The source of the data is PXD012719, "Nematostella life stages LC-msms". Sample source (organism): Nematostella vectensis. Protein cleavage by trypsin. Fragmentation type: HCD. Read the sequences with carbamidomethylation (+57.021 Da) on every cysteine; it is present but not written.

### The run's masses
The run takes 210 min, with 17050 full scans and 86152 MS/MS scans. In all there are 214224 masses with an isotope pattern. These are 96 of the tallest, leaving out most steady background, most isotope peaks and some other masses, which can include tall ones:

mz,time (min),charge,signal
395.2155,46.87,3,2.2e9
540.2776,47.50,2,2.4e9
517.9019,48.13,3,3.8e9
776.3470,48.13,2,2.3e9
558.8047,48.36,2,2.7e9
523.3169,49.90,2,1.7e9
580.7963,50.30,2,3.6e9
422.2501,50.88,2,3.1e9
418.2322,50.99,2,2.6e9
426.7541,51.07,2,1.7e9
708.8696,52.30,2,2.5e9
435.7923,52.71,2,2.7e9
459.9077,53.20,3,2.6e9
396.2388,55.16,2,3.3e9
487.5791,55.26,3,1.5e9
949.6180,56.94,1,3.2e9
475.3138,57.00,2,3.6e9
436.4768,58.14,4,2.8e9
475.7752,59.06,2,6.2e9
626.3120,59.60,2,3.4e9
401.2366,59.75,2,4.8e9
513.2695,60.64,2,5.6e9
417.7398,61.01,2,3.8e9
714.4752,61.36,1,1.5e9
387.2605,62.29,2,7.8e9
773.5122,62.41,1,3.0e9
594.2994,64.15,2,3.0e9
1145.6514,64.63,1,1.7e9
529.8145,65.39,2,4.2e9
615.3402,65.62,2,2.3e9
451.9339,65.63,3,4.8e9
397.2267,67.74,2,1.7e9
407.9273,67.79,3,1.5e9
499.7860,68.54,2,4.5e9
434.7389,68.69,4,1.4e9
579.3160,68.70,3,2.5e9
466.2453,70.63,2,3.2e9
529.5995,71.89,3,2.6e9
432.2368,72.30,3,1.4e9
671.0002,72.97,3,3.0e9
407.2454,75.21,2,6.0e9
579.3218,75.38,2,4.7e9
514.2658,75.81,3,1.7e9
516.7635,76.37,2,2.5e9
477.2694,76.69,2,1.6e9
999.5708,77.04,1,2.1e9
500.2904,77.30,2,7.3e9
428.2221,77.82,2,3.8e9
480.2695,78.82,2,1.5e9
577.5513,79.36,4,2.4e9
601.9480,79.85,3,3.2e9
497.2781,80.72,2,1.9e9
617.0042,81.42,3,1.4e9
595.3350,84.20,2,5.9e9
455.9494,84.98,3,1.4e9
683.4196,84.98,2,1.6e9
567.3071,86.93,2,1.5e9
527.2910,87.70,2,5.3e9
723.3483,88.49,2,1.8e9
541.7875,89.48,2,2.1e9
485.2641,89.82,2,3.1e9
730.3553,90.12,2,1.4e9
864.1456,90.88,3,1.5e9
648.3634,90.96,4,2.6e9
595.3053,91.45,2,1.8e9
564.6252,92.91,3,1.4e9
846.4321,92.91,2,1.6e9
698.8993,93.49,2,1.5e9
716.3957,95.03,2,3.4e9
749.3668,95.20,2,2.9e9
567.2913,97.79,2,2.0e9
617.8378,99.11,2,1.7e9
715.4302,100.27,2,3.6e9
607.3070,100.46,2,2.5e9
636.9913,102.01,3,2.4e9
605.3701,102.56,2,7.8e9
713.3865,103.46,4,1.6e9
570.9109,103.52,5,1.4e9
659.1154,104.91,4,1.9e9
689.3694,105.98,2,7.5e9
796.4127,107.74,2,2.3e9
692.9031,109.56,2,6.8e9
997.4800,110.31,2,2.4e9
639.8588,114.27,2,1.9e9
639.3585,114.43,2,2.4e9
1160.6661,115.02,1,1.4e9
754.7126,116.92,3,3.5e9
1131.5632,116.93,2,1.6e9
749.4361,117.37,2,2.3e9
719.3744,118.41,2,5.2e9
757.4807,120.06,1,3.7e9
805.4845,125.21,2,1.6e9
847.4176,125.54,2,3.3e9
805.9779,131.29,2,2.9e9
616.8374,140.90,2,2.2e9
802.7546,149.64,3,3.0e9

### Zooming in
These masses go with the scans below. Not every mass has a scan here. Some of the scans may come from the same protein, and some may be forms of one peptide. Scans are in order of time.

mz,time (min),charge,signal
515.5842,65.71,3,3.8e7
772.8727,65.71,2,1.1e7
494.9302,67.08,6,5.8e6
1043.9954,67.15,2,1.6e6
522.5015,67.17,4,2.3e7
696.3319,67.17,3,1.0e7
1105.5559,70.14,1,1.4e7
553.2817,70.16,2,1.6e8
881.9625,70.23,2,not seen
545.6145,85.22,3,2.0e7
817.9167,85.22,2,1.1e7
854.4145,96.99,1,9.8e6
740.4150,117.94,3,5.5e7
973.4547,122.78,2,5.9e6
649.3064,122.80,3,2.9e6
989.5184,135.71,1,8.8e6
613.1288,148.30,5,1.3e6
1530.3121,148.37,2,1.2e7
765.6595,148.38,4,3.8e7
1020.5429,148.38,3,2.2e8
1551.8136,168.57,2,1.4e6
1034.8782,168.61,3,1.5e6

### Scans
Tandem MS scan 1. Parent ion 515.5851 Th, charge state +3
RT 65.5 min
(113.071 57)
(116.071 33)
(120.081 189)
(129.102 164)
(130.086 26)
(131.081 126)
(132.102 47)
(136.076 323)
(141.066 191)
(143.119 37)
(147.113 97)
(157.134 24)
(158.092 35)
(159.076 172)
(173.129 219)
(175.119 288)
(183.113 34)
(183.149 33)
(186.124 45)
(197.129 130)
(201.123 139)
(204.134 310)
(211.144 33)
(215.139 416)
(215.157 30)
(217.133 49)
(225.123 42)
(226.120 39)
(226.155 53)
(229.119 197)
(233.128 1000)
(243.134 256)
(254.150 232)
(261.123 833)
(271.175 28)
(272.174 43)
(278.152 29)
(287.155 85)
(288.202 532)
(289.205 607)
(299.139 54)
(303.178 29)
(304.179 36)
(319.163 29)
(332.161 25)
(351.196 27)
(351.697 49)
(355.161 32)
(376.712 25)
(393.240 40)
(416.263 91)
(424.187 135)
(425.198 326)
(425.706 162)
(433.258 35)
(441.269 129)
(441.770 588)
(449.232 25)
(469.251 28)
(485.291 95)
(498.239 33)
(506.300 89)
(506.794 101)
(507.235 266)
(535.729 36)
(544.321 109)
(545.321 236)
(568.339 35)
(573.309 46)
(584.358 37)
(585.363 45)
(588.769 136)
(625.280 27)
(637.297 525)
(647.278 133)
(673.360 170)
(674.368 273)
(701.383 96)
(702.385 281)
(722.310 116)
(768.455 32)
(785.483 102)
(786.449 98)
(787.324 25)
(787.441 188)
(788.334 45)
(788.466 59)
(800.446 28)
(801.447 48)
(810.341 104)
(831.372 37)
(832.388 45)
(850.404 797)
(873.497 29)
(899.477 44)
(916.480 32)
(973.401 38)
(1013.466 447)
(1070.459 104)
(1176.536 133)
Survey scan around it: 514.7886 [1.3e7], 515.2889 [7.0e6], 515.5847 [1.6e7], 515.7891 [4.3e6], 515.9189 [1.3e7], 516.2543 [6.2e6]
Identified fragments: [(147.11, "y1 +K"), (204.13, "y2 +G"), (319.16, "y3 +D"), (850.40, "y7"), (425.71, "y7^2+"), (1013.47, "y8 +Y"), (507.24, "y8^2+"), (1176.54, "y9 +Y"), (588.77, "y9^2+"), (637.30, "y10^2+ +P"), (425.20, "y10^3+"), (159.08, "b2 +GT"), (129.10, "y1-H2O"), (130.09, "y1-NH3"), (186.12, "y2-H2O"), (832.39, "y7-H2O"), (141.07, "b2-H2O"), (254.15, "b3-H2O"), (131.08, "a2"), (424.19, "int PYY"), (647.28, "int PYRDD"), (136.08, "imm. Y")]
ID: GTLPYYPYRDDGK
Confidence: 0.99
Lower-ranked matches: -
From: Lipoxygenase domain-containing protein (NEMVEDRAFT_v1g202723, A7RVF3)

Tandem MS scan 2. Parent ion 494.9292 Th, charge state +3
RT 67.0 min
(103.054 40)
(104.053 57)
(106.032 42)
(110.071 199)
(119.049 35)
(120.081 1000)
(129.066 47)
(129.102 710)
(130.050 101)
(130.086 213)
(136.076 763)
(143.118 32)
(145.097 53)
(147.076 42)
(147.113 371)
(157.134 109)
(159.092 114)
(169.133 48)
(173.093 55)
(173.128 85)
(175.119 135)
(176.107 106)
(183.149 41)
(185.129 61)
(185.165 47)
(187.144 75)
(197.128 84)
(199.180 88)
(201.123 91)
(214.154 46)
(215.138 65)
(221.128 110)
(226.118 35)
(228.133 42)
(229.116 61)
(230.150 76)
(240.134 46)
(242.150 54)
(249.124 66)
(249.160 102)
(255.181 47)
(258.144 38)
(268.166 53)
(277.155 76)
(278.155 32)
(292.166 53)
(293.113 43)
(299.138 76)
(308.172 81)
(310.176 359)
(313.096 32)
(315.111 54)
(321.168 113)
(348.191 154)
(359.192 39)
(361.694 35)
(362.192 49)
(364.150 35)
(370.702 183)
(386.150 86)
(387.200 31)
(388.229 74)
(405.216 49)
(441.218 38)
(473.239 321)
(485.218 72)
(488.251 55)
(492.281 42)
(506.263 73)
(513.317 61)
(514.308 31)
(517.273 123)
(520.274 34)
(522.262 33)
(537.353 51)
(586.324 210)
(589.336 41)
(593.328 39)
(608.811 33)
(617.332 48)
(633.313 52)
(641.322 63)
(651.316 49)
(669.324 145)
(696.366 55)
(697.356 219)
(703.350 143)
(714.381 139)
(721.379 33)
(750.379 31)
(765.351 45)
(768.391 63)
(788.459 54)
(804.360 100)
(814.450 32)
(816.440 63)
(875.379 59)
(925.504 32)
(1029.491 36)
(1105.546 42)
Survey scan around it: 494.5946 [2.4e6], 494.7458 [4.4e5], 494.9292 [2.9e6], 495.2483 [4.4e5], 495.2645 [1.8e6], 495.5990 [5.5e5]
Identified fragments: [(147.11, "y1 +K"), (310.18, "y2 +Y"), (473.24, "y3 +Y"), (586.32, "y4 +I"), (714.38, "y5 +Q"), (1105.55, "y8 +EYV"), (617.33, "y9^2+ +K"), (249.12, "b2 +FT"), (506.26, "b4 +KE"), (669.32, "b5 +Y"), (768.39, "b6 +V"), (129.10, "y1-H2O"), (130.09, "y1-NH3"), (292.17, "y2-H2O"), (147.08, "y2-NH3^2+"), (697.36, "y5-NH3"), (608.81, "y9-NH3^2+"), (488.25, "b4-H2O"), (651.32, "b5-H2O"), (750.38, "b6-H2O"), (221.13, "a2"), (214.15, "int QI-CO"), (228.13, "int VQ"), (230.15, "int TK"), (240.13, "int KE-H2O"), (242.15, "int QI"), (249.16, "int IY-CO"), (258.14, "int KE"), (277.16, "int IY"), (293.11, "int EY"), (359.19, "int TKE"), (405.22, "int QIY"), (520.27, "int KEYV"), (120.08, "imm. F"), (136.08, "imm. Y")]
ID: FTKEYVQIYYK isolated at M+1
Confidence: 0.99
Lower-ranked matches: -
From: Lipoxygenase domain-containing protein (NEMVEDRAFT_v1g202723, A7RVF3)

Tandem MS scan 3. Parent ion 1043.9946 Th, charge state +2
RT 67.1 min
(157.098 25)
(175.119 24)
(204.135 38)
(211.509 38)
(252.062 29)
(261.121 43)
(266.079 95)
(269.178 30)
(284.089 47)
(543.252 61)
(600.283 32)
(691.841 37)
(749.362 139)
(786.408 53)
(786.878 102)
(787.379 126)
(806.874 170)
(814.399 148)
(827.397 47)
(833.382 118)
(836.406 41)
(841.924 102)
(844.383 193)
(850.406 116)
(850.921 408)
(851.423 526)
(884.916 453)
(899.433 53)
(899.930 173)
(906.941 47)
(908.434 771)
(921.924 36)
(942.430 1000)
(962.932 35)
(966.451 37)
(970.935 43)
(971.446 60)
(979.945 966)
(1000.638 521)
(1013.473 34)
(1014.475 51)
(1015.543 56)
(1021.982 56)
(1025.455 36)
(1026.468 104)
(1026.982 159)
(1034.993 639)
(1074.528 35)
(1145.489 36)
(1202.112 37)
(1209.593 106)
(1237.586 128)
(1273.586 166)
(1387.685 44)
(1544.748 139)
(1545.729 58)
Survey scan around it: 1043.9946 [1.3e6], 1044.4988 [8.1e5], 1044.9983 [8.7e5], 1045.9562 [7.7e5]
Relative to scan 1, the neutral mass is about 542.24 Da heavier. The peaks in common include scan 1's y2, y7 and y8. Moved by the same mass, divided by the ion's charge: scan 1's y10^2+ to 908.43 (y15^2+ here).
Identified fragments: [(204.14, "y2 +GK"), (850.41, "y7"), (1013.47, "y8 +Y"), (1273.59, "y10 +PY"), (1544.75, "y13 +GTL"), (850.92, "y14^2+ +R"), (908.43, "y15^2+ +D"), (157.10, "b2 +GV"), (543.25, "b5 +DDR"), (600.28, "b6 +G"), (814.40, "b8 +TL"), (1074.53, "b10 +PY"), (1237.59, "b11 +Y"), (749.36, "b13^2+ +PY"), (827.40, "b14^2+ +R"), (884.92, "b15^2+ +D"), (942.43, "b16^2+ +D"), (970.94, "b17^2+ +G"), (833.38, "y7-NH3"), (841.92, "y14-H2O^2+"), (899.43, "y15-H2O^2+"), (899.93, "y15-NH3^2+"), (786.41, "a8"), (1209.59, "a11"), (1034.99, "parent-H2O^2+"), (261.12, "int PY"), (851.42, "y14^2+ M+1"), (971.45, "b17^2+ M+1")]
ID: GVDDRGTLPYYPYRDDGK
Confidence: 0.99
Lower-ranked matches: -
From: Lipoxygenase domain-containing protein (NEMVEDRAFT_v1g202723, A7RVF3)

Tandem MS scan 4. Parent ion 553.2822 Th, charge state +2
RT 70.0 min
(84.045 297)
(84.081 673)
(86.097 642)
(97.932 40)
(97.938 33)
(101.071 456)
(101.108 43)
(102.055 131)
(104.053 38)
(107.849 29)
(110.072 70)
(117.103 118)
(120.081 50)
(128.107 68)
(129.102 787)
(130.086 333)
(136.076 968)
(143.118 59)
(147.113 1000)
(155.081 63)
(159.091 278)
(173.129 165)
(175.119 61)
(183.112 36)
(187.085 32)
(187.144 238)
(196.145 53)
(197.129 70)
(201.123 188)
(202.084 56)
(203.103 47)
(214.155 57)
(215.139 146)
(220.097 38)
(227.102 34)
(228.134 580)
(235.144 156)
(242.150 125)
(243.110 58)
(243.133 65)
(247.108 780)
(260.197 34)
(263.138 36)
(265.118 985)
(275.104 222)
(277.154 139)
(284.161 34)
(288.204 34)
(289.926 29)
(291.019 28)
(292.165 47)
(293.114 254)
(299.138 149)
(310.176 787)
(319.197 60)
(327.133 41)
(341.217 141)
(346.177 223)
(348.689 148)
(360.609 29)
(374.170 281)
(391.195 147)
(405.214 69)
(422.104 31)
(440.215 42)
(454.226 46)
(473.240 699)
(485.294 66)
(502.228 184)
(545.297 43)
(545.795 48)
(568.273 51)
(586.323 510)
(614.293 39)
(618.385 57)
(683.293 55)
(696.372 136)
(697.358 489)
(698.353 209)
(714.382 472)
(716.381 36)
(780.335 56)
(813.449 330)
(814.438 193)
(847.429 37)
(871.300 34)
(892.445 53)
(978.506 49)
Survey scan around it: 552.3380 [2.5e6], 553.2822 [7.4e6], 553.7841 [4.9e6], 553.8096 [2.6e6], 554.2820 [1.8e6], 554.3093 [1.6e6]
Identified fragments: [(147.11, "y1 +K"), (310.18, "y2 +Y"), (473.24, "y3 +Y"), (586.32, "y4 +I"), (714.38, "y5 +Q"), (813.45, "y6 +V"), (293.11, "b2 +EY"), (129.10, "y1-H2O"), (130.09, "y1-NH3"), (292.17, "y2-H2O"), (697.36, "y5-NH3"), (275.10, "b2-H2O"), (374.17, "b3-H2O"), (502.23, "b4-H2O"), (102.06, "a1"), (265.12, "a2"), (214.16, "int QI-CO"), (228.13, "int VQ"), (235.14, "int YV-CO"), (242.15, "int QI"), (263.14, "int YV"), (277.15, "int IY"), (299.14, "int YY-CO"), (327.13, "int YY"), (341.22, "int VQI"), (391.20, "int YVQ"), (405.21, "int QIY"), (440.22, "int IYY"), (568.27, "int QIYY"), (84.05, "imm. E-H2O"), (84.08, "imm. K-NH3"), (86.10, "imm. L/I"), (101.07, "imm. Q"), (101.11, "imm. K"), (136.08, "imm. Y")]
ID: EYVQIYYK
Confidence: 0.99
Lower-ranked matches: -
From: Lipoxygenase domain-containing protein (NEMVEDRAFT_v1g202723, A7RVF3)

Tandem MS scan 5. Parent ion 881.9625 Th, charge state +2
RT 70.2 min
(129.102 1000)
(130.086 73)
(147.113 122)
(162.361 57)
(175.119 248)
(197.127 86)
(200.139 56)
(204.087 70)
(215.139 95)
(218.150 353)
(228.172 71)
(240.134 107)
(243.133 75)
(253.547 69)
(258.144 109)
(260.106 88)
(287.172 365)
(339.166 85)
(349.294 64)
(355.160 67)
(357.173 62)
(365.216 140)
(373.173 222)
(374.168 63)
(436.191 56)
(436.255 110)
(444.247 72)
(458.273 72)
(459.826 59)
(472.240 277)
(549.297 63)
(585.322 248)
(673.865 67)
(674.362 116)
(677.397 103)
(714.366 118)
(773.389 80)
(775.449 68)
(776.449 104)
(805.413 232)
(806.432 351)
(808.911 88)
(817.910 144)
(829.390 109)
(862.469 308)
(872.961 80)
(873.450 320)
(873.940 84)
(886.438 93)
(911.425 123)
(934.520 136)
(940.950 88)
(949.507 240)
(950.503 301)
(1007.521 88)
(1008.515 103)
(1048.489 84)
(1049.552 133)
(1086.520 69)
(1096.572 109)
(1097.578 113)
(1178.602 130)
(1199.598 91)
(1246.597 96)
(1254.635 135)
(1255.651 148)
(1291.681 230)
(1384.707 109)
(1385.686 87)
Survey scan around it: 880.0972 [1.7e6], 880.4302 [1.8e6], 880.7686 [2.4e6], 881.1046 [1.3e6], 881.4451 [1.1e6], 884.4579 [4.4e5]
Identified fragments: [(147.11, "y1 +K"), (218.15, "y2 +A"), (365.22, "y3 +F"), (436.26, "y4 +A"), (677.40, "y6 +LQ"), (806.43, "y7 +E"), (934.52, "y8 +K"), (1049.55, "y9 +D"), (1178.60, "y10 +E"), (1291.68, "y11 +L"), (817.91, "y14^2+ +EDV"), (258.14, "b2 +KE"), (373.17, "b3 +D"), (472.24, "b4 +V"), (585.32, "b5 +L"), (714.37, "b6 +E"), (829.39, "b7 +D"), (1086.52, "b9 +KE"), (1199.60, "b10 +L"), (773.39, "b13^2+ +QAF"), (808.91, "b14^2+ +A"), (129.10, "y1-H2O"), (130.09, "y1-NH3"), (200.14, "y2-H2O"), (240.13, "b2-H2O"), (355.16, "b3-H2O"), (872.96, "parent-H2O^2+"), (873.45, "parent-NH3^2+"), (215.14, "int LE-CO"), (243.13, "int LE")]
ID: KEDVLEDKELQAFAK
Confidence: 0.99
Lower-ranked matches: -
From: Lipoxygenase domain-containing protein (NEMVEDRAFT_v1g202723, A7RVF3)

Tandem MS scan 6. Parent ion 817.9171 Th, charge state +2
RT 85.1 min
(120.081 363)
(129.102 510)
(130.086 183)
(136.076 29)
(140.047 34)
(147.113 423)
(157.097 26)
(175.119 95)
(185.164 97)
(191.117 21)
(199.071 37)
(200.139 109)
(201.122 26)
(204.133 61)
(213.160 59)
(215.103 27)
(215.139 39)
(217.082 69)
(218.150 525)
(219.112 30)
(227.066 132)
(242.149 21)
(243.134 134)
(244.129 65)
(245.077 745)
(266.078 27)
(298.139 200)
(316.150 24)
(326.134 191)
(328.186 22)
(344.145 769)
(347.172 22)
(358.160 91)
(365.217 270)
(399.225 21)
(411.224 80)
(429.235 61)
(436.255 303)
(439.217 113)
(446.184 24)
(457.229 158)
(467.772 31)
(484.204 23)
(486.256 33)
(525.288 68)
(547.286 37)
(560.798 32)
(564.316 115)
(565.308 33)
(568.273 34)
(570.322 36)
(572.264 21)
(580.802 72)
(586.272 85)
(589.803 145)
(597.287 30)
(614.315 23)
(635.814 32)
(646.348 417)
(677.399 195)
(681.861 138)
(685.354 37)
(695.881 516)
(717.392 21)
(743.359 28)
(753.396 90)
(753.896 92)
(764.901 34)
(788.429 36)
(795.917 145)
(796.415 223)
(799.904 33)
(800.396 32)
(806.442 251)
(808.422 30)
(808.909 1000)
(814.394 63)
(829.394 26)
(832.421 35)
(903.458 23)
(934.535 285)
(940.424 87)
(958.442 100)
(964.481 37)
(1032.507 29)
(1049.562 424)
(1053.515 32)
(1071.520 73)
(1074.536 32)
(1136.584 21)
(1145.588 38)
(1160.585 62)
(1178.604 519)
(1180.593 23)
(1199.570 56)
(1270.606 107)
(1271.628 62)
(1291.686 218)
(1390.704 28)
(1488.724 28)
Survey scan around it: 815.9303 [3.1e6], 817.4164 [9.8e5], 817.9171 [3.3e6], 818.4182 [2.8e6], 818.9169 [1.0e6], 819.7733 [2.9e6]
Against scan 5, the neutral mass is about 128.09 Da lighter. Shared peaks include that scan's y3, y4, y6, y7, y8, y9, y10 and y11. Moved by the same mass: that scan's b3 to 245.08 (b2 here), b4 to 344.15 (b3 here), b5 to 457.23 (b4 here), b6 to 586.27 (b5 here), b9 to 958.44 (b8 here).
Identified fragments: [(147.11, "y1 +K"), (218.15, "y2 +A"), (365.22, "y3 +F"), (436.26, "y4 +A"), (564.32, "y5 +Q"), (677.40, "y6 +L"), (806.44, "y7 +E"), (934.54, "y8 +K"), (467.77, "y8^2+"), (1049.56, "y9 +D"), (525.29, "y9^2+"), (1178.60, "y10 +E"), (589.80, "y10^2+"), (1291.69, "y11 +L"), (646.35, "y11^2+"), (695.88, "y12^2+ +V"), (753.40, "y13^2+ +D"), (245.08, "b2 +ED"), (344.15, "b3 +V"), (457.23, "b4 +L"), (586.27, "b5 +E"), (829.39, "b7 +DK"), (958.44, "b8 +E"), (1071.52, "b9 +L"), (1199.57, "b10 +Q"), (1270.61, "b11 +A"), (635.81, "b11^2+"), (1488.72, "b13 +FA"), (129.10, "y1-H2O"), (130.09, "y1-NH3"), (200.14, "y2-H2O"), (201.12, "y2-NH3"), (547.29, "y5-NH3"), (788.43, "y7-H2O"), (1160.59, "y10-H2O"), (580.80, "y10-H2O^2+"), (227.07, "b2-H2O"), (326.13, "b3-H2O"), (439.22, "b4-H2O"), (940.42, "b8-H2O"), (1053.52, "b9-H2O"), (217.08, "a2"), (316.15, "a3"), (429.24, "a4"), (808.91, "parent-H2O^2+"), (185.16, "int VL-CO"), (191.12, "int AF-CO"), (213.16, "int VL"), (215.10, "int DV"), (215.14, "int LE-CO"), (219.11, "int AF"), (242.15, "int LQ"), (243.13, "int LE"), (244.13, "int DK"), (328.19, "int DVL"), (347.17, "int QAF"), (358.16, "int LED"), (486.26, "int LEDK"), (120.08, "imm. F"), (753.90, "y13^2+ M+1")]
ID: EDVLEDKELQAFAK
Confidence: 0.99
Lower-ranked matches: -
From: Lipoxygenase domain-containing protein (NEMVEDRAFT_v1g202723, A7RVF3)

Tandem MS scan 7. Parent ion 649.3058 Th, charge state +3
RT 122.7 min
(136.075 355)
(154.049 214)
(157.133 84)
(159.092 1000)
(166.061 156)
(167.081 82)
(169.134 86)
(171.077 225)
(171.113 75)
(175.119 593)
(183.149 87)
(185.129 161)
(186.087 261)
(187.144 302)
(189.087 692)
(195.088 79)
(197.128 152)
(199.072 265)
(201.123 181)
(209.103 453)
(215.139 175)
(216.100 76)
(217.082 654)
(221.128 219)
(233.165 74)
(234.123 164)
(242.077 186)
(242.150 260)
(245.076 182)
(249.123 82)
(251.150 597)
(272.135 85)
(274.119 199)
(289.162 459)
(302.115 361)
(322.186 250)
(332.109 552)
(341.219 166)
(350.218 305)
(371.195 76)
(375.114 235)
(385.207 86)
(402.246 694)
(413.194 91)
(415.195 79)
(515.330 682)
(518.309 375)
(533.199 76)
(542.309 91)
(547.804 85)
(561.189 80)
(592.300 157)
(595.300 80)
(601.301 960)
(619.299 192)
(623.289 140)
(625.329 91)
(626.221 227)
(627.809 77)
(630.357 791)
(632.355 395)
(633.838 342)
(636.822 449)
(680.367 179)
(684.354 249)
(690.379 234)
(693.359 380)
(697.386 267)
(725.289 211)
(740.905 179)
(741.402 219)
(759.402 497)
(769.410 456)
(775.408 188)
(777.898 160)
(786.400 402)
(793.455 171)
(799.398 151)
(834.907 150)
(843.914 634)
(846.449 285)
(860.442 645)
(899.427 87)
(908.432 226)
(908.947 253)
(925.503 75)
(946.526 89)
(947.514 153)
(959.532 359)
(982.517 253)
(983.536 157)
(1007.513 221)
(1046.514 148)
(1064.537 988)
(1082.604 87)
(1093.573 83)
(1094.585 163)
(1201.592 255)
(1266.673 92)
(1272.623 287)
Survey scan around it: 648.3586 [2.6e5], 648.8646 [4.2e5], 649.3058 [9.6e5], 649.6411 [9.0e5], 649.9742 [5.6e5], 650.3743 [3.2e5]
Identified fragments: [(175.12, "y1 +R"), (289.16, "y2 +N"), (402.25, "y3 +I"), (515.33, "y4 +L"), (630.36, "y5 +D"), (759.40, "y6 +E"), (860.44, "y7 +T"), (1007.51, "y8 +F"), (1064.54, "y9 +G"), (1201.59, "y10 +H"), (601.30, "y10^2+"), (1272.62, "y11 +A"), (636.82, "y11^2+"), (693.36, "y12^2+ +I"), (786.40, "y13^2+ +W"), (843.91, "y14^2+ +D"), (908.43, "y15^2+ +E"), (375.11, "b3 +[Carbamyl]-SED"), (561.19, "b4 +W"), (272.14, "y2-NH3"), (371.20, "y6-H2O^2+"), (1046.51, "y9-H2O"), (592.30, "y10-H2O^2+"), (627.81, "y11-H2O^2+"), (684.35, "y12-H2O^2+"), (777.90, "y13-NH3^2+"), (834.91, "y14-H2O^2+"), (899.43, "y15-H2O^2+"), (242.08, "b2-H2O"), (533.20, "a4"), (157.13, "int IA-CO"), (185.13, "int IA"), (195.09, "int HG"), (209.10, "int AH"), (217.08, "int ED-CO"), (221.13, "int FT-CO"), (245.08, "int ED"), (249.12, "int FT"), (274.12, "int DW-CO"), (302.12, "int DW"), (322.19, "int IAH"), (341.22, "int LIN"), (413.19, "int AHGF"), (415.20, "int DWI"), (159.09, "imm. W")]
ID: [Carbamyl]-SEDWIAHGFTEDLINR
Confidence: 0.85
Lower-ranked matches: -
From: Lipoxygenase domain-containing protein (NEMVEDRAFT_v1g202723, A7RVF3)

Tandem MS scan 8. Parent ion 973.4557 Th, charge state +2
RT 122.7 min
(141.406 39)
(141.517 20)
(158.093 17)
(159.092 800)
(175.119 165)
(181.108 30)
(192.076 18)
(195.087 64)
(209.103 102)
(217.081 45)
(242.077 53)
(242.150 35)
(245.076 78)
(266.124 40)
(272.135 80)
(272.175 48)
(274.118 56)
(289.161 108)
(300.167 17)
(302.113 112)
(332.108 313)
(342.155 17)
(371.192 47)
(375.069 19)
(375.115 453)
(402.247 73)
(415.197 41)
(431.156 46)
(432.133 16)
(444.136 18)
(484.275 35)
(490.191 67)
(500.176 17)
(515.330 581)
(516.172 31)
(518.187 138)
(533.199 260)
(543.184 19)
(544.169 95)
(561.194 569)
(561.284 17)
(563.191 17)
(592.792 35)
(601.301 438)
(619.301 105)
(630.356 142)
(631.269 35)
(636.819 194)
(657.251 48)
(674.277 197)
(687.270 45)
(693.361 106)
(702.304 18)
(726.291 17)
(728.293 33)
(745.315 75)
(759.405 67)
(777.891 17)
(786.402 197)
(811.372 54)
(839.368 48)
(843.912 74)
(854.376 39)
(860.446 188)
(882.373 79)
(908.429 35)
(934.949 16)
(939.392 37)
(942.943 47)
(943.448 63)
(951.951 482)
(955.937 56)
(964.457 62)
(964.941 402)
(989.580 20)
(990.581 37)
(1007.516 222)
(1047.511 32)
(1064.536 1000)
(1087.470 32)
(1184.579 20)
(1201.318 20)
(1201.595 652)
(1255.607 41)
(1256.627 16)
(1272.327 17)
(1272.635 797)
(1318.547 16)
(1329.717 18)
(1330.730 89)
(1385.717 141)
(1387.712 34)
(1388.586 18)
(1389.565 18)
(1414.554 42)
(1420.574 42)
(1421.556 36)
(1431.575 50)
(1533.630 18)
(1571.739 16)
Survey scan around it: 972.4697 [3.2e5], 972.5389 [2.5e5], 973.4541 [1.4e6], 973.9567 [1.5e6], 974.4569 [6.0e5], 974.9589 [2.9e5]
The same neutral mass as scan 7, in a different charge state and at about the same time. The peaks in common include scan 7's y10, y10^2+, y11, y11^2+, y12^2+, y13^2+, y14^2+ and y15^2+.
Identified fragments: [(175.12, "y1 +R"), (289.16, "y2 +N"), (402.25, "y3 +I"), (515.33, "y4 +L"), (630.36, "y5 +D"), (759.41, "y6 +E"), (860.45, "y7 +T"), (1007.52, "y8 +F"), (1064.54, "y9 +G"), (1201.60, "y10 +H"), (601.30, "y10^2+"), (1272.64, "y11 +A"), (636.82, "y11^2+"), (1385.72, "y12 +I"), (693.36, "y12^2+"), (786.40, "y13^2+ +W"), (843.91, "y14^2+ +D"), (908.43, "y15^2+ +E"), (375.12, "b3 +[Carbamyl]-SED"), (561.19, "b4 +W"), (674.28, "b5 +I"), (745.32, "b6 +A"), (882.37, "b7 +H"), (939.39, "b8 +G"), (1431.58, "b12"), (158.09, "y1-NH3"), (272.14, "y2-NH3"), (1047.51, "y9-NH3"), (1184.58, "y10-NH3"), (592.79, "y10-NH3^2+"), (1255.61, "y11-NH3"), (777.89, "y13-NH3^2+"), (242.08, "b2-H2O"), (543.18, "b4-H2O"), (533.20, "a4"), (854.38, "a7"), (964.46, "parent-H2O^2+"), (964.94, "parent-NH3^2+"), (181.11, "int AH-CO"), (195.09, "int HG"), (209.10, "int AH"), (217.08, "int ED-CO"), (245.08, "int ED"), (266.12, "int AHG"), (274.12, "int DW-CO"), (302.11, "int DW"), (342.16, "int HGF"), (415.20, "int DWI"), (431.16, "int EDW"), (159.09, "imm. W")]
ID: [Carbamyl]-SEDWIAHGFTEDLINR
Confidence: 0.90
Lower-ranked matches: -
From: Lipoxygenase domain-containing protein (NEMVEDRAFT_v1g202723, A7RVF3)

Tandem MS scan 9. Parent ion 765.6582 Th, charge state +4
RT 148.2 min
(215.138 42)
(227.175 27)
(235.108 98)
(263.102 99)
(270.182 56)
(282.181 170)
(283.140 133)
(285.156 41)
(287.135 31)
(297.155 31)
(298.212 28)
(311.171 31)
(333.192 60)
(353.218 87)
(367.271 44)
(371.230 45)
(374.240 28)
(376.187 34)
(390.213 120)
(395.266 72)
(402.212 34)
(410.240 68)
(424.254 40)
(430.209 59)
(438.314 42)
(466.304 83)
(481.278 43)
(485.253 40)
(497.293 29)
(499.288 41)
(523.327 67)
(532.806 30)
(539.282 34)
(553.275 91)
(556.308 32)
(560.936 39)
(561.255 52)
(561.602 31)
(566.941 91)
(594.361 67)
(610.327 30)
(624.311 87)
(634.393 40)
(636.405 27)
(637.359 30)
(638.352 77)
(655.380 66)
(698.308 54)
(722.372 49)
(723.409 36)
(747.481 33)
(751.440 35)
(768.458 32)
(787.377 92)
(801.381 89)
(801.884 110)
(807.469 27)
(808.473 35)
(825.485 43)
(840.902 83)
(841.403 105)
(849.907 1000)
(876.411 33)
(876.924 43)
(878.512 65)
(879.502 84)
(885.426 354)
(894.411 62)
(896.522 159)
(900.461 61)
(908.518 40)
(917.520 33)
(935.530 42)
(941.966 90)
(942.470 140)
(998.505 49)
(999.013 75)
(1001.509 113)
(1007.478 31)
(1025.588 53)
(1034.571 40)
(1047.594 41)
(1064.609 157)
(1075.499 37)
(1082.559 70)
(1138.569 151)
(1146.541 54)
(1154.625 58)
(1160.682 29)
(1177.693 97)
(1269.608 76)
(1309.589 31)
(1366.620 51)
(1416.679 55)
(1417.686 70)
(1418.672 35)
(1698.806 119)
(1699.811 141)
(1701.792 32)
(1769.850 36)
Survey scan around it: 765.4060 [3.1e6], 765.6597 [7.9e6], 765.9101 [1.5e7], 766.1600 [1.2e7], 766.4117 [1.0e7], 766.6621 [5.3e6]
Identified fragments: [(333.19, "y2 +WK"), (390.21, "y3 +G"), (553.28, "y4 +Y"), (624.31, "y5 +A"), (787.38, "y6 +Y"), (900.46, "y7 +L"), (1001.51, "y8 +T"), (1138.57, "y9 +H"), (1269.61, "y10 +M"), (1416.68, "y11 +F"), (801.38, "y13^2+ +GQ"), (1698.81, "y14 +P"), (849.91, "y14^2+"), (566.94, "y14^3+"), (1769.85, "y15 +A"), (885.43, "y15^2+"), (941.97, "y16^2+ +L"), (998.51, "y17^2+ +L"), (1082.56, "y19^2+ +PA"), (270.18, "b3 +GVL"), (371.23, "b4 +T"), (556.31, "b6 +AN"), (655.38, "b7 +V"), (768.46, "b8 +L"), (825.49, "b9 +G"), (896.52, "b10 +A"), (1064.61, "b12 +PA"), (1177.69, "b13 +L"), (840.90, "y14-H2O^2+"), (841.40, "y14-NH3^2+"), (876.41, "y15-H2O^2+"), (353.22, "b4-H2O"), (424.25, "b5-H2O"), (539.28, "b6-NH3"), (637.36, "b7-H2O"), (638.35, "b7-NH3"), (751.44, "b8-NH3"), (807.47, "b9-H2O"), (878.51, "b10-H2O"), (879.50, "b10-NH3"), (1047.59, "b12-NH3"), (215.14, "int LT"), (227.18, "int LL"), (235.11, "int YA"), (282.18, "int PAL"), (283.14, "int PGQ"), (285.16, "int ANV"), (287.14, "int TAN"), (297.16, "int GAPA"), (298.21, "int ALL"), (395.27, "int PALL"), (430.21, "int PGQF"), (466.30, "int PALLA"), (698.31, "int PGQFMH"), (801.88, "y13^2+ M+1"), (942.47, "y16^2+ M+1"), (999.01, "y17^2+ M+1"), (1417.69, "y11 M+1"), (1699.81, "y14 M+1")]
ID: GVLTANVLGAPALLAPGQFMHTLYAYGWK
Confidence: 0.99
Lower-ranked matches: -
From: Lipoxygenase domain-containing protein (NEMVEDRAFT_v1g202723, A7RVF3)

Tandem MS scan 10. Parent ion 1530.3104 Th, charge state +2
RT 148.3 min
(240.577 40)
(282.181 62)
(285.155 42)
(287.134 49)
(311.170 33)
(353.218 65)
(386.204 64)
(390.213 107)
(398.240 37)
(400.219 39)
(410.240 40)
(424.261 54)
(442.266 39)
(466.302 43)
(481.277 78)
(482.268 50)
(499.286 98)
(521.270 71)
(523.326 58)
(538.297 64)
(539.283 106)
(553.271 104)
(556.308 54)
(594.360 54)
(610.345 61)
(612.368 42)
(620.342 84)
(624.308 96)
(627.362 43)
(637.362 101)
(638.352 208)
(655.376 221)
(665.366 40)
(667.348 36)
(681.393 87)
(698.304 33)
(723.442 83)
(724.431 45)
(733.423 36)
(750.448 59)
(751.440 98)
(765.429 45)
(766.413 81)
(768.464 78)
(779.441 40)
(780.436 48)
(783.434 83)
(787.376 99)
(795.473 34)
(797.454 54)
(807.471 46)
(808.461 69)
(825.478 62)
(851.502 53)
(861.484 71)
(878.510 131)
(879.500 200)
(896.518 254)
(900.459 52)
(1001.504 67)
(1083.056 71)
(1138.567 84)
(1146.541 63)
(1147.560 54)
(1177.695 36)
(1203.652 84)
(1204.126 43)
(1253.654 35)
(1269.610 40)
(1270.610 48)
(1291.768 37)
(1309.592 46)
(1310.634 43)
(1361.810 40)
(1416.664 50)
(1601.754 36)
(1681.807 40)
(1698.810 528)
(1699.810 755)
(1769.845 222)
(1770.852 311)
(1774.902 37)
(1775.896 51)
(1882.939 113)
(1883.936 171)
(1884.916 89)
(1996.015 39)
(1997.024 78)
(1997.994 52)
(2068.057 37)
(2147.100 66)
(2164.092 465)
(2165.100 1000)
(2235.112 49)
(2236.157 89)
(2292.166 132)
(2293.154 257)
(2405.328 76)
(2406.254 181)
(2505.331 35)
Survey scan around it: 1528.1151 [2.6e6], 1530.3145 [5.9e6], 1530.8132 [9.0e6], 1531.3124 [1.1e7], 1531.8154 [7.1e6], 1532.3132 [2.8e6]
Same neutral mass as scan 9, at another charge and at about the same time. Recurring here: scan 9's y6, y7, y8, y9, y10, y11, y14 and y15.
Identified fragments: [(390.21, "y3 +GWK"), (553.27, "y4 +Y"), (624.31, "y5 +A"), (787.38, "y6 +Y"), (900.46, "y7 +L"), (1001.50, "y8 +T"), (1138.57, "y9 +H"), (1269.61, "y10 +M"), (1416.66, "y11 +F"), (1601.75, "y13 +GQ"), (1698.81, "y14 +P"), (1769.85, "y15 +A"), (1882.94, "y16 +L"), (1996.02, "y17 +L"), (2164.09, "y19 +PA"), (2235.11, "y20 +A"), (2292.17, "y21 +G"), (442.27, "b5"), (556.31, "b6 +N"), (655.38, "b7 +V"), (768.46, "b8 +L"), (825.48, "b9 +G"), (896.52, "b10 +A"), (1177.70, "b13 +PAL"), (1361.81, "b15 +LA"), (2147.10, "y19-NH3"), (353.22, "b4-H2O"), (424.26, "b5-H2O"), (538.30, "b6-H2O"), (539.28, "b6-NH3"), (637.36, "b7-H2O"), (638.35, "b7-NH3"), (750.45, "b8-H2O"), (751.44, "b8-NH3"), (807.47, "b9-H2O"), (808.46, "b9-NH3"), (878.51, "b10-H2O"), (879.50, "b10-NH3"), (282.18, "int PAL"), (285.16, "int ANV"), (287.13, "int TAN"), (386.20, "int TANV"), (398.24, "int ANVL"), (400.22, "int LTAN"), (466.30, "int PALLA"), (698.30, "int PGQFMH"), (1270.61, "y10 M+1"), (1699.81, "y14 M+1"), (1770.85, "y15 M+1"), (1883.94, "y16 M+1"), (1997.02, "y17 M+1"), (2165.10, "y19 M+1"), (2293.15, "y21 M+1")]
ID: GVLTANVLGAPALLAPGQFMHTLYAYGWK
Confidence: 0.99
Lower-ranked matches: -
From: Lipoxygenase domain-containing protein (NEMVEDRAFT_v1g202723, A7RVF3)

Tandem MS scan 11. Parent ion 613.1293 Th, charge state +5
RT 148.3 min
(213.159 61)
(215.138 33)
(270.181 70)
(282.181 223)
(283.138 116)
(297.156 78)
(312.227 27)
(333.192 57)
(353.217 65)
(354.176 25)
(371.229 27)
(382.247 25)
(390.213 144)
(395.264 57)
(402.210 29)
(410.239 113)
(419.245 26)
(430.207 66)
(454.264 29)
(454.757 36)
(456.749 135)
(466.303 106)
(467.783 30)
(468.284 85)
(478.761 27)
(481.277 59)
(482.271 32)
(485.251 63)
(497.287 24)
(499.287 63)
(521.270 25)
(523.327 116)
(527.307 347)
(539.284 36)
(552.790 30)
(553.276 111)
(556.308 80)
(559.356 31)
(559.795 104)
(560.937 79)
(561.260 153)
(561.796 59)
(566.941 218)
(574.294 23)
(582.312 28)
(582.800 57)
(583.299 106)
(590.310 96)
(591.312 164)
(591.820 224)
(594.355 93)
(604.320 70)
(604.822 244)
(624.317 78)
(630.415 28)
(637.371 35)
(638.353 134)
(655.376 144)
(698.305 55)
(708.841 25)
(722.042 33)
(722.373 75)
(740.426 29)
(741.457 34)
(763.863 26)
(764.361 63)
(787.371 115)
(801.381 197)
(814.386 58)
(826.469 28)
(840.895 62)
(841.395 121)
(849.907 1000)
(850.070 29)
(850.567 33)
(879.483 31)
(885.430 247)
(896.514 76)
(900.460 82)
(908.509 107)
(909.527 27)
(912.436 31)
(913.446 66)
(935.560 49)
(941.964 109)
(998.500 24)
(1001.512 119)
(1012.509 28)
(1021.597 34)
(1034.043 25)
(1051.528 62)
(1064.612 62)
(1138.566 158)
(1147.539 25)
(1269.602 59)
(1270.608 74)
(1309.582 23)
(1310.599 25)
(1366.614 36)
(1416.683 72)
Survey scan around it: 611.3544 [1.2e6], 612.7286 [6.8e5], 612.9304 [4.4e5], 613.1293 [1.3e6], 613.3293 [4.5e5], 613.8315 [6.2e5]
Identified fragments: [(333.19, "y2 +WK"), (390.21, "y3 +G"), (553.28, "y4 +Y"), (624.32, "y5 +A"), (787.37, "y6 +Y"), (900.46, "y7 +L"), (1001.51, "y8 +T"), (1138.57, "y9 +H"), (1269.60, "y10 +M"), (1416.68, "y11 +F"), (708.84, "y11^2+"), (801.38, "y13^2+ +GQ"), (849.91, "y14^2+ +P"), (566.94, "y14^3+"), (885.43, "y15^2+ +A"), (941.96, "y16^2+ +L"), (998.50, "y17^2+ +L"), (722.04, "y19^3+ +PA"), (270.18, "b3 +GVL"), (371.23, "b4 +T"), (556.31, "b6 +AN"), (655.38, "b7 +V"), (896.51, "b10 +LGA"), (1064.61, "b12 +PA"), (763.86, "y12-H2O^2+"), (764.36, "y12-NH3^2+"), (840.90, "y14-H2O^2+"), (841.40, "y14-NH3^2+"), (353.22, "b4-H2O"), (539.28, "b6-NH3"), (637.37, "b7-H2O"), (638.35, "b7-NH3"), (879.48, "b10-NH3"), (213.16, "int VL"), (215.14, "int LT"), (282.18, "int PAL"), (283.14, "int PGQ"), (297.16, "int GAPA"), (354.18, "int APGQ"), (395.26, "int PALL"), (430.21, "int PGQF"), (466.30, "int PALLA"), (698.31, "int PGQFMH"), (722.37, "y19^3+ M+1"), (1270.61, "y10 M+1")]
ID: GVLTANVLGAPALLAPGQFMHTLYAYGWK isolated at M+2
Confidence: 0.99
Lower-ranked matches: -
From: Lipoxygenase domain-containing protein (NEMVEDRAFT_v1g202723, A7RVF3)

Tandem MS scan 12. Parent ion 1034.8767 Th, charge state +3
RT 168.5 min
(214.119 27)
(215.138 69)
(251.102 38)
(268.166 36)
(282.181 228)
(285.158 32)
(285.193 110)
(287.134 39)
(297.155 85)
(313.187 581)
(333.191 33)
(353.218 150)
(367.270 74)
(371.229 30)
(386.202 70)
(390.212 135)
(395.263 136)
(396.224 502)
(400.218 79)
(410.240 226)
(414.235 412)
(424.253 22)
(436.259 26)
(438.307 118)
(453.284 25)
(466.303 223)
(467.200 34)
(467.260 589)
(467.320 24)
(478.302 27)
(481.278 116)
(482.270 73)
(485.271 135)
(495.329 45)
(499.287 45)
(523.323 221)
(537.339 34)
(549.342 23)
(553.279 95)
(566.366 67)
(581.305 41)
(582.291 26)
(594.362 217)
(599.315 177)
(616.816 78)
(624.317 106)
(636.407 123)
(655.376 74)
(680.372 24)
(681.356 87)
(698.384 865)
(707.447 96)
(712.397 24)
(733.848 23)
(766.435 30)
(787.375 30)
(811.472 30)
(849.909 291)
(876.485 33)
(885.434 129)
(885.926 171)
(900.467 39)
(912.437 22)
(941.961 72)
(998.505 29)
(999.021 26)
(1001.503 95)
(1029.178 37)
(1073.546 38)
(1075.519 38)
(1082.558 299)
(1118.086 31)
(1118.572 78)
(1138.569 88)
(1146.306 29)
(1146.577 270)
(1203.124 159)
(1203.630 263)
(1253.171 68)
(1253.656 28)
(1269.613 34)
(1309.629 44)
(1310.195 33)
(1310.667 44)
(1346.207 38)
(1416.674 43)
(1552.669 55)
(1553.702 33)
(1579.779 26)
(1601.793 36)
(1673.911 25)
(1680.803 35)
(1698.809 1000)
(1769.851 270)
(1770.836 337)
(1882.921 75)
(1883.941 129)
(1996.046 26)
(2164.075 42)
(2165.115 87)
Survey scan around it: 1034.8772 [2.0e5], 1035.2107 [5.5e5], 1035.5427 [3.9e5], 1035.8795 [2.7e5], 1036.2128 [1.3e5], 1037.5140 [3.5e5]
Against scan 10, the neutral mass is about 43.00 Da heavier. The peaks in common include that scan's y9, y10, y11, y14, y15, y16, y17 and y19. Shifted by that mass: scan 10's b5 to 485.27, b6 to 599.32, b7 to 698.38, b8 to 811.47.
Identified fragments: [(333.19, "y2 +WK"), (390.21, "y3 +G"), (553.28, "y4 +Y"), (624.32, "y5 +A"), (787.38, "y6 +Y"), (900.47, "y7 +L"), (1001.50, "y8 +T"), (1138.57, "y9 +H"), (1269.61, "y10 +M"), (1416.67, "y11 +F"), (1698.81, "y14 +PGQ"), (849.91, "y14^2+"), (1769.85, "y15 +A"), (885.43, "y15^2+"), (1882.92, "y16 +L"), (941.96, "y16^2+"), (1996.05, "y17 +L"), (998.51, "y17^2+"), (2164.08, "y19 +PA"), (1082.56, "y19^2+"), (1118.09, "y20^2+ +A"), (1146.58, "y21^2+ +G"), (1203.12, "y22^2+ +L"), (313.19, "b3 +[Carbamyl]-GVL"), (414.24, "b4 +T"), (485.27, "b5 +A"), (599.32, "b6 +N"), (698.38, "b7 +V"), (811.47, "b8 +L"), (1680.80, "y14-H2O"), (1073.55, "y19-H2O^2+"), (396.22, "b4-H2O"), (467.26, "b5-H2O"), (581.31, "b6-H2O"), (582.29, "b6-NH3"), (680.37, "b7-H2O"), (681.36, "b7-NH3"), (285.19, "a3"), (214.12, "int NV"), (215.14, "int LT"), (282.18, "int PAL"), (285.16, "int ANV"), (287.13, "int TAN"), (297.16, "int GAPA"), (353.22, "int APAL"), (386.20, "int TANV"), (395.26, "int PALL"), (400.22, "int LTAN"), (466.30, "int PALLA"), (1203.63, "y22^2+ M+1")]
ID: [Carbamyl]-GVLTANVLGAPALLAPGQFMHTLYAYGWK
Confidence: 0.90
Lower-ranked matches: -
From: Lipoxygenase domain-containing protein (NEMVEDRAFT_v1g202723, A7RVF3)

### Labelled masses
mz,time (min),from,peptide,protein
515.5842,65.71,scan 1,GTLPYYPYRDDGK,Lipoxygenase domain-containing protein (A7RVF3)
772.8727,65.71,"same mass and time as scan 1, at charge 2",GTLPYYPYRDDGK,Lipoxygenase domain-containing protein (A7RVF3)
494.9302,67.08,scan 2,FTKEYVQIYYK isolated at M+1,Lipoxygenase domain-containing protein (A7RVF3)
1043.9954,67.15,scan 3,GVDDRGTLPYYPYRDDGK,Lipoxygenase domain-containing protein (A7RVF3)
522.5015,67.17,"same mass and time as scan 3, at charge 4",GVDDRGTLPYYPYRDDGK,Lipoxygenase domain-containing protein (A7RVF3)
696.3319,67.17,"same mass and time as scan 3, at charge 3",GVDDRGTLPYYPYRDDGK,Lipoxygenase domain-containing protein (A7RVF3)
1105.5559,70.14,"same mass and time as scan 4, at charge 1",EYVQIYYK,Lipoxygenase domain-containing protein (A7RVF3)
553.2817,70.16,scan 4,EYVQIYYK,Lipoxygenase domain-containing protein (A7RVF3)
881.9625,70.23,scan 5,KEDVLEDKELQAFAK,Lipoxygenase domain-containing protein (A7RVF3)
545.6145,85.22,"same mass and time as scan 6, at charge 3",EDVLEDKELQAFAK,Lipoxygenase domain-containing protein (A7RVF3)
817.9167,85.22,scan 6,EDVLEDKELQAFAK,Lipoxygenase domain-containing protein (A7RVF3)
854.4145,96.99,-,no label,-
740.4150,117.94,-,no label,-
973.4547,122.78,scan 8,[Carbamyl]-SEDWIAHGFTEDLINR,Lipoxygenase domain-containing protein (A7RVF3)
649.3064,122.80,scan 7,[Carbamyl]-SEDWIAHGFTEDLINR,Lipoxygenase domain-containing protein (A7RVF3)
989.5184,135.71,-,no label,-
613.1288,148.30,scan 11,GVLTANVLGAPALLAPGQFMHTLYAYGWK isolated at M+2,Lipoxygenase domain-containing protein (A7RVF3)
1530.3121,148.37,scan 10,GVLTANVLGAPALLAPGQFMHTLYAYGWK,Lipoxygenase domain-containing protein (A7RVF3)
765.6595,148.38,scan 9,GVLTANVLGAPALLAPGQFMHTLYAYGWK,Lipoxygenase domain-containing protein (A7RVF3)
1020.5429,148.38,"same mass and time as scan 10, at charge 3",GVLTANVLGAPALLAPGQFMHTLYAYGWK,Lipoxygenase domain-containing protein (A7RVF3)
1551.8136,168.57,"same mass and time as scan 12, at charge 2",[Carbamyl]-GVLTANVLGAPALLAPGQFMHTLYAYGWK,Lipoxygenase domain-containing protein (A7RVF3)
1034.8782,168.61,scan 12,[Carbamyl]-GVLTANVLGAPALLAPGQFMHTLYAYGWK,Lipoxygenase domain-containing protein (A7RVF3)

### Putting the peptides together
- Scans 1, 2, 3, 4, 5, 6, 7, 8, 9, 10, 11 and 12: 8 peptides of Lipoxygenase domain-containing protein (NEMVEDRAFT_v1g202723, A7RVF3). These scans cover residues 39-67, 79-112, 121-131 and 133-147 of its 306 residues.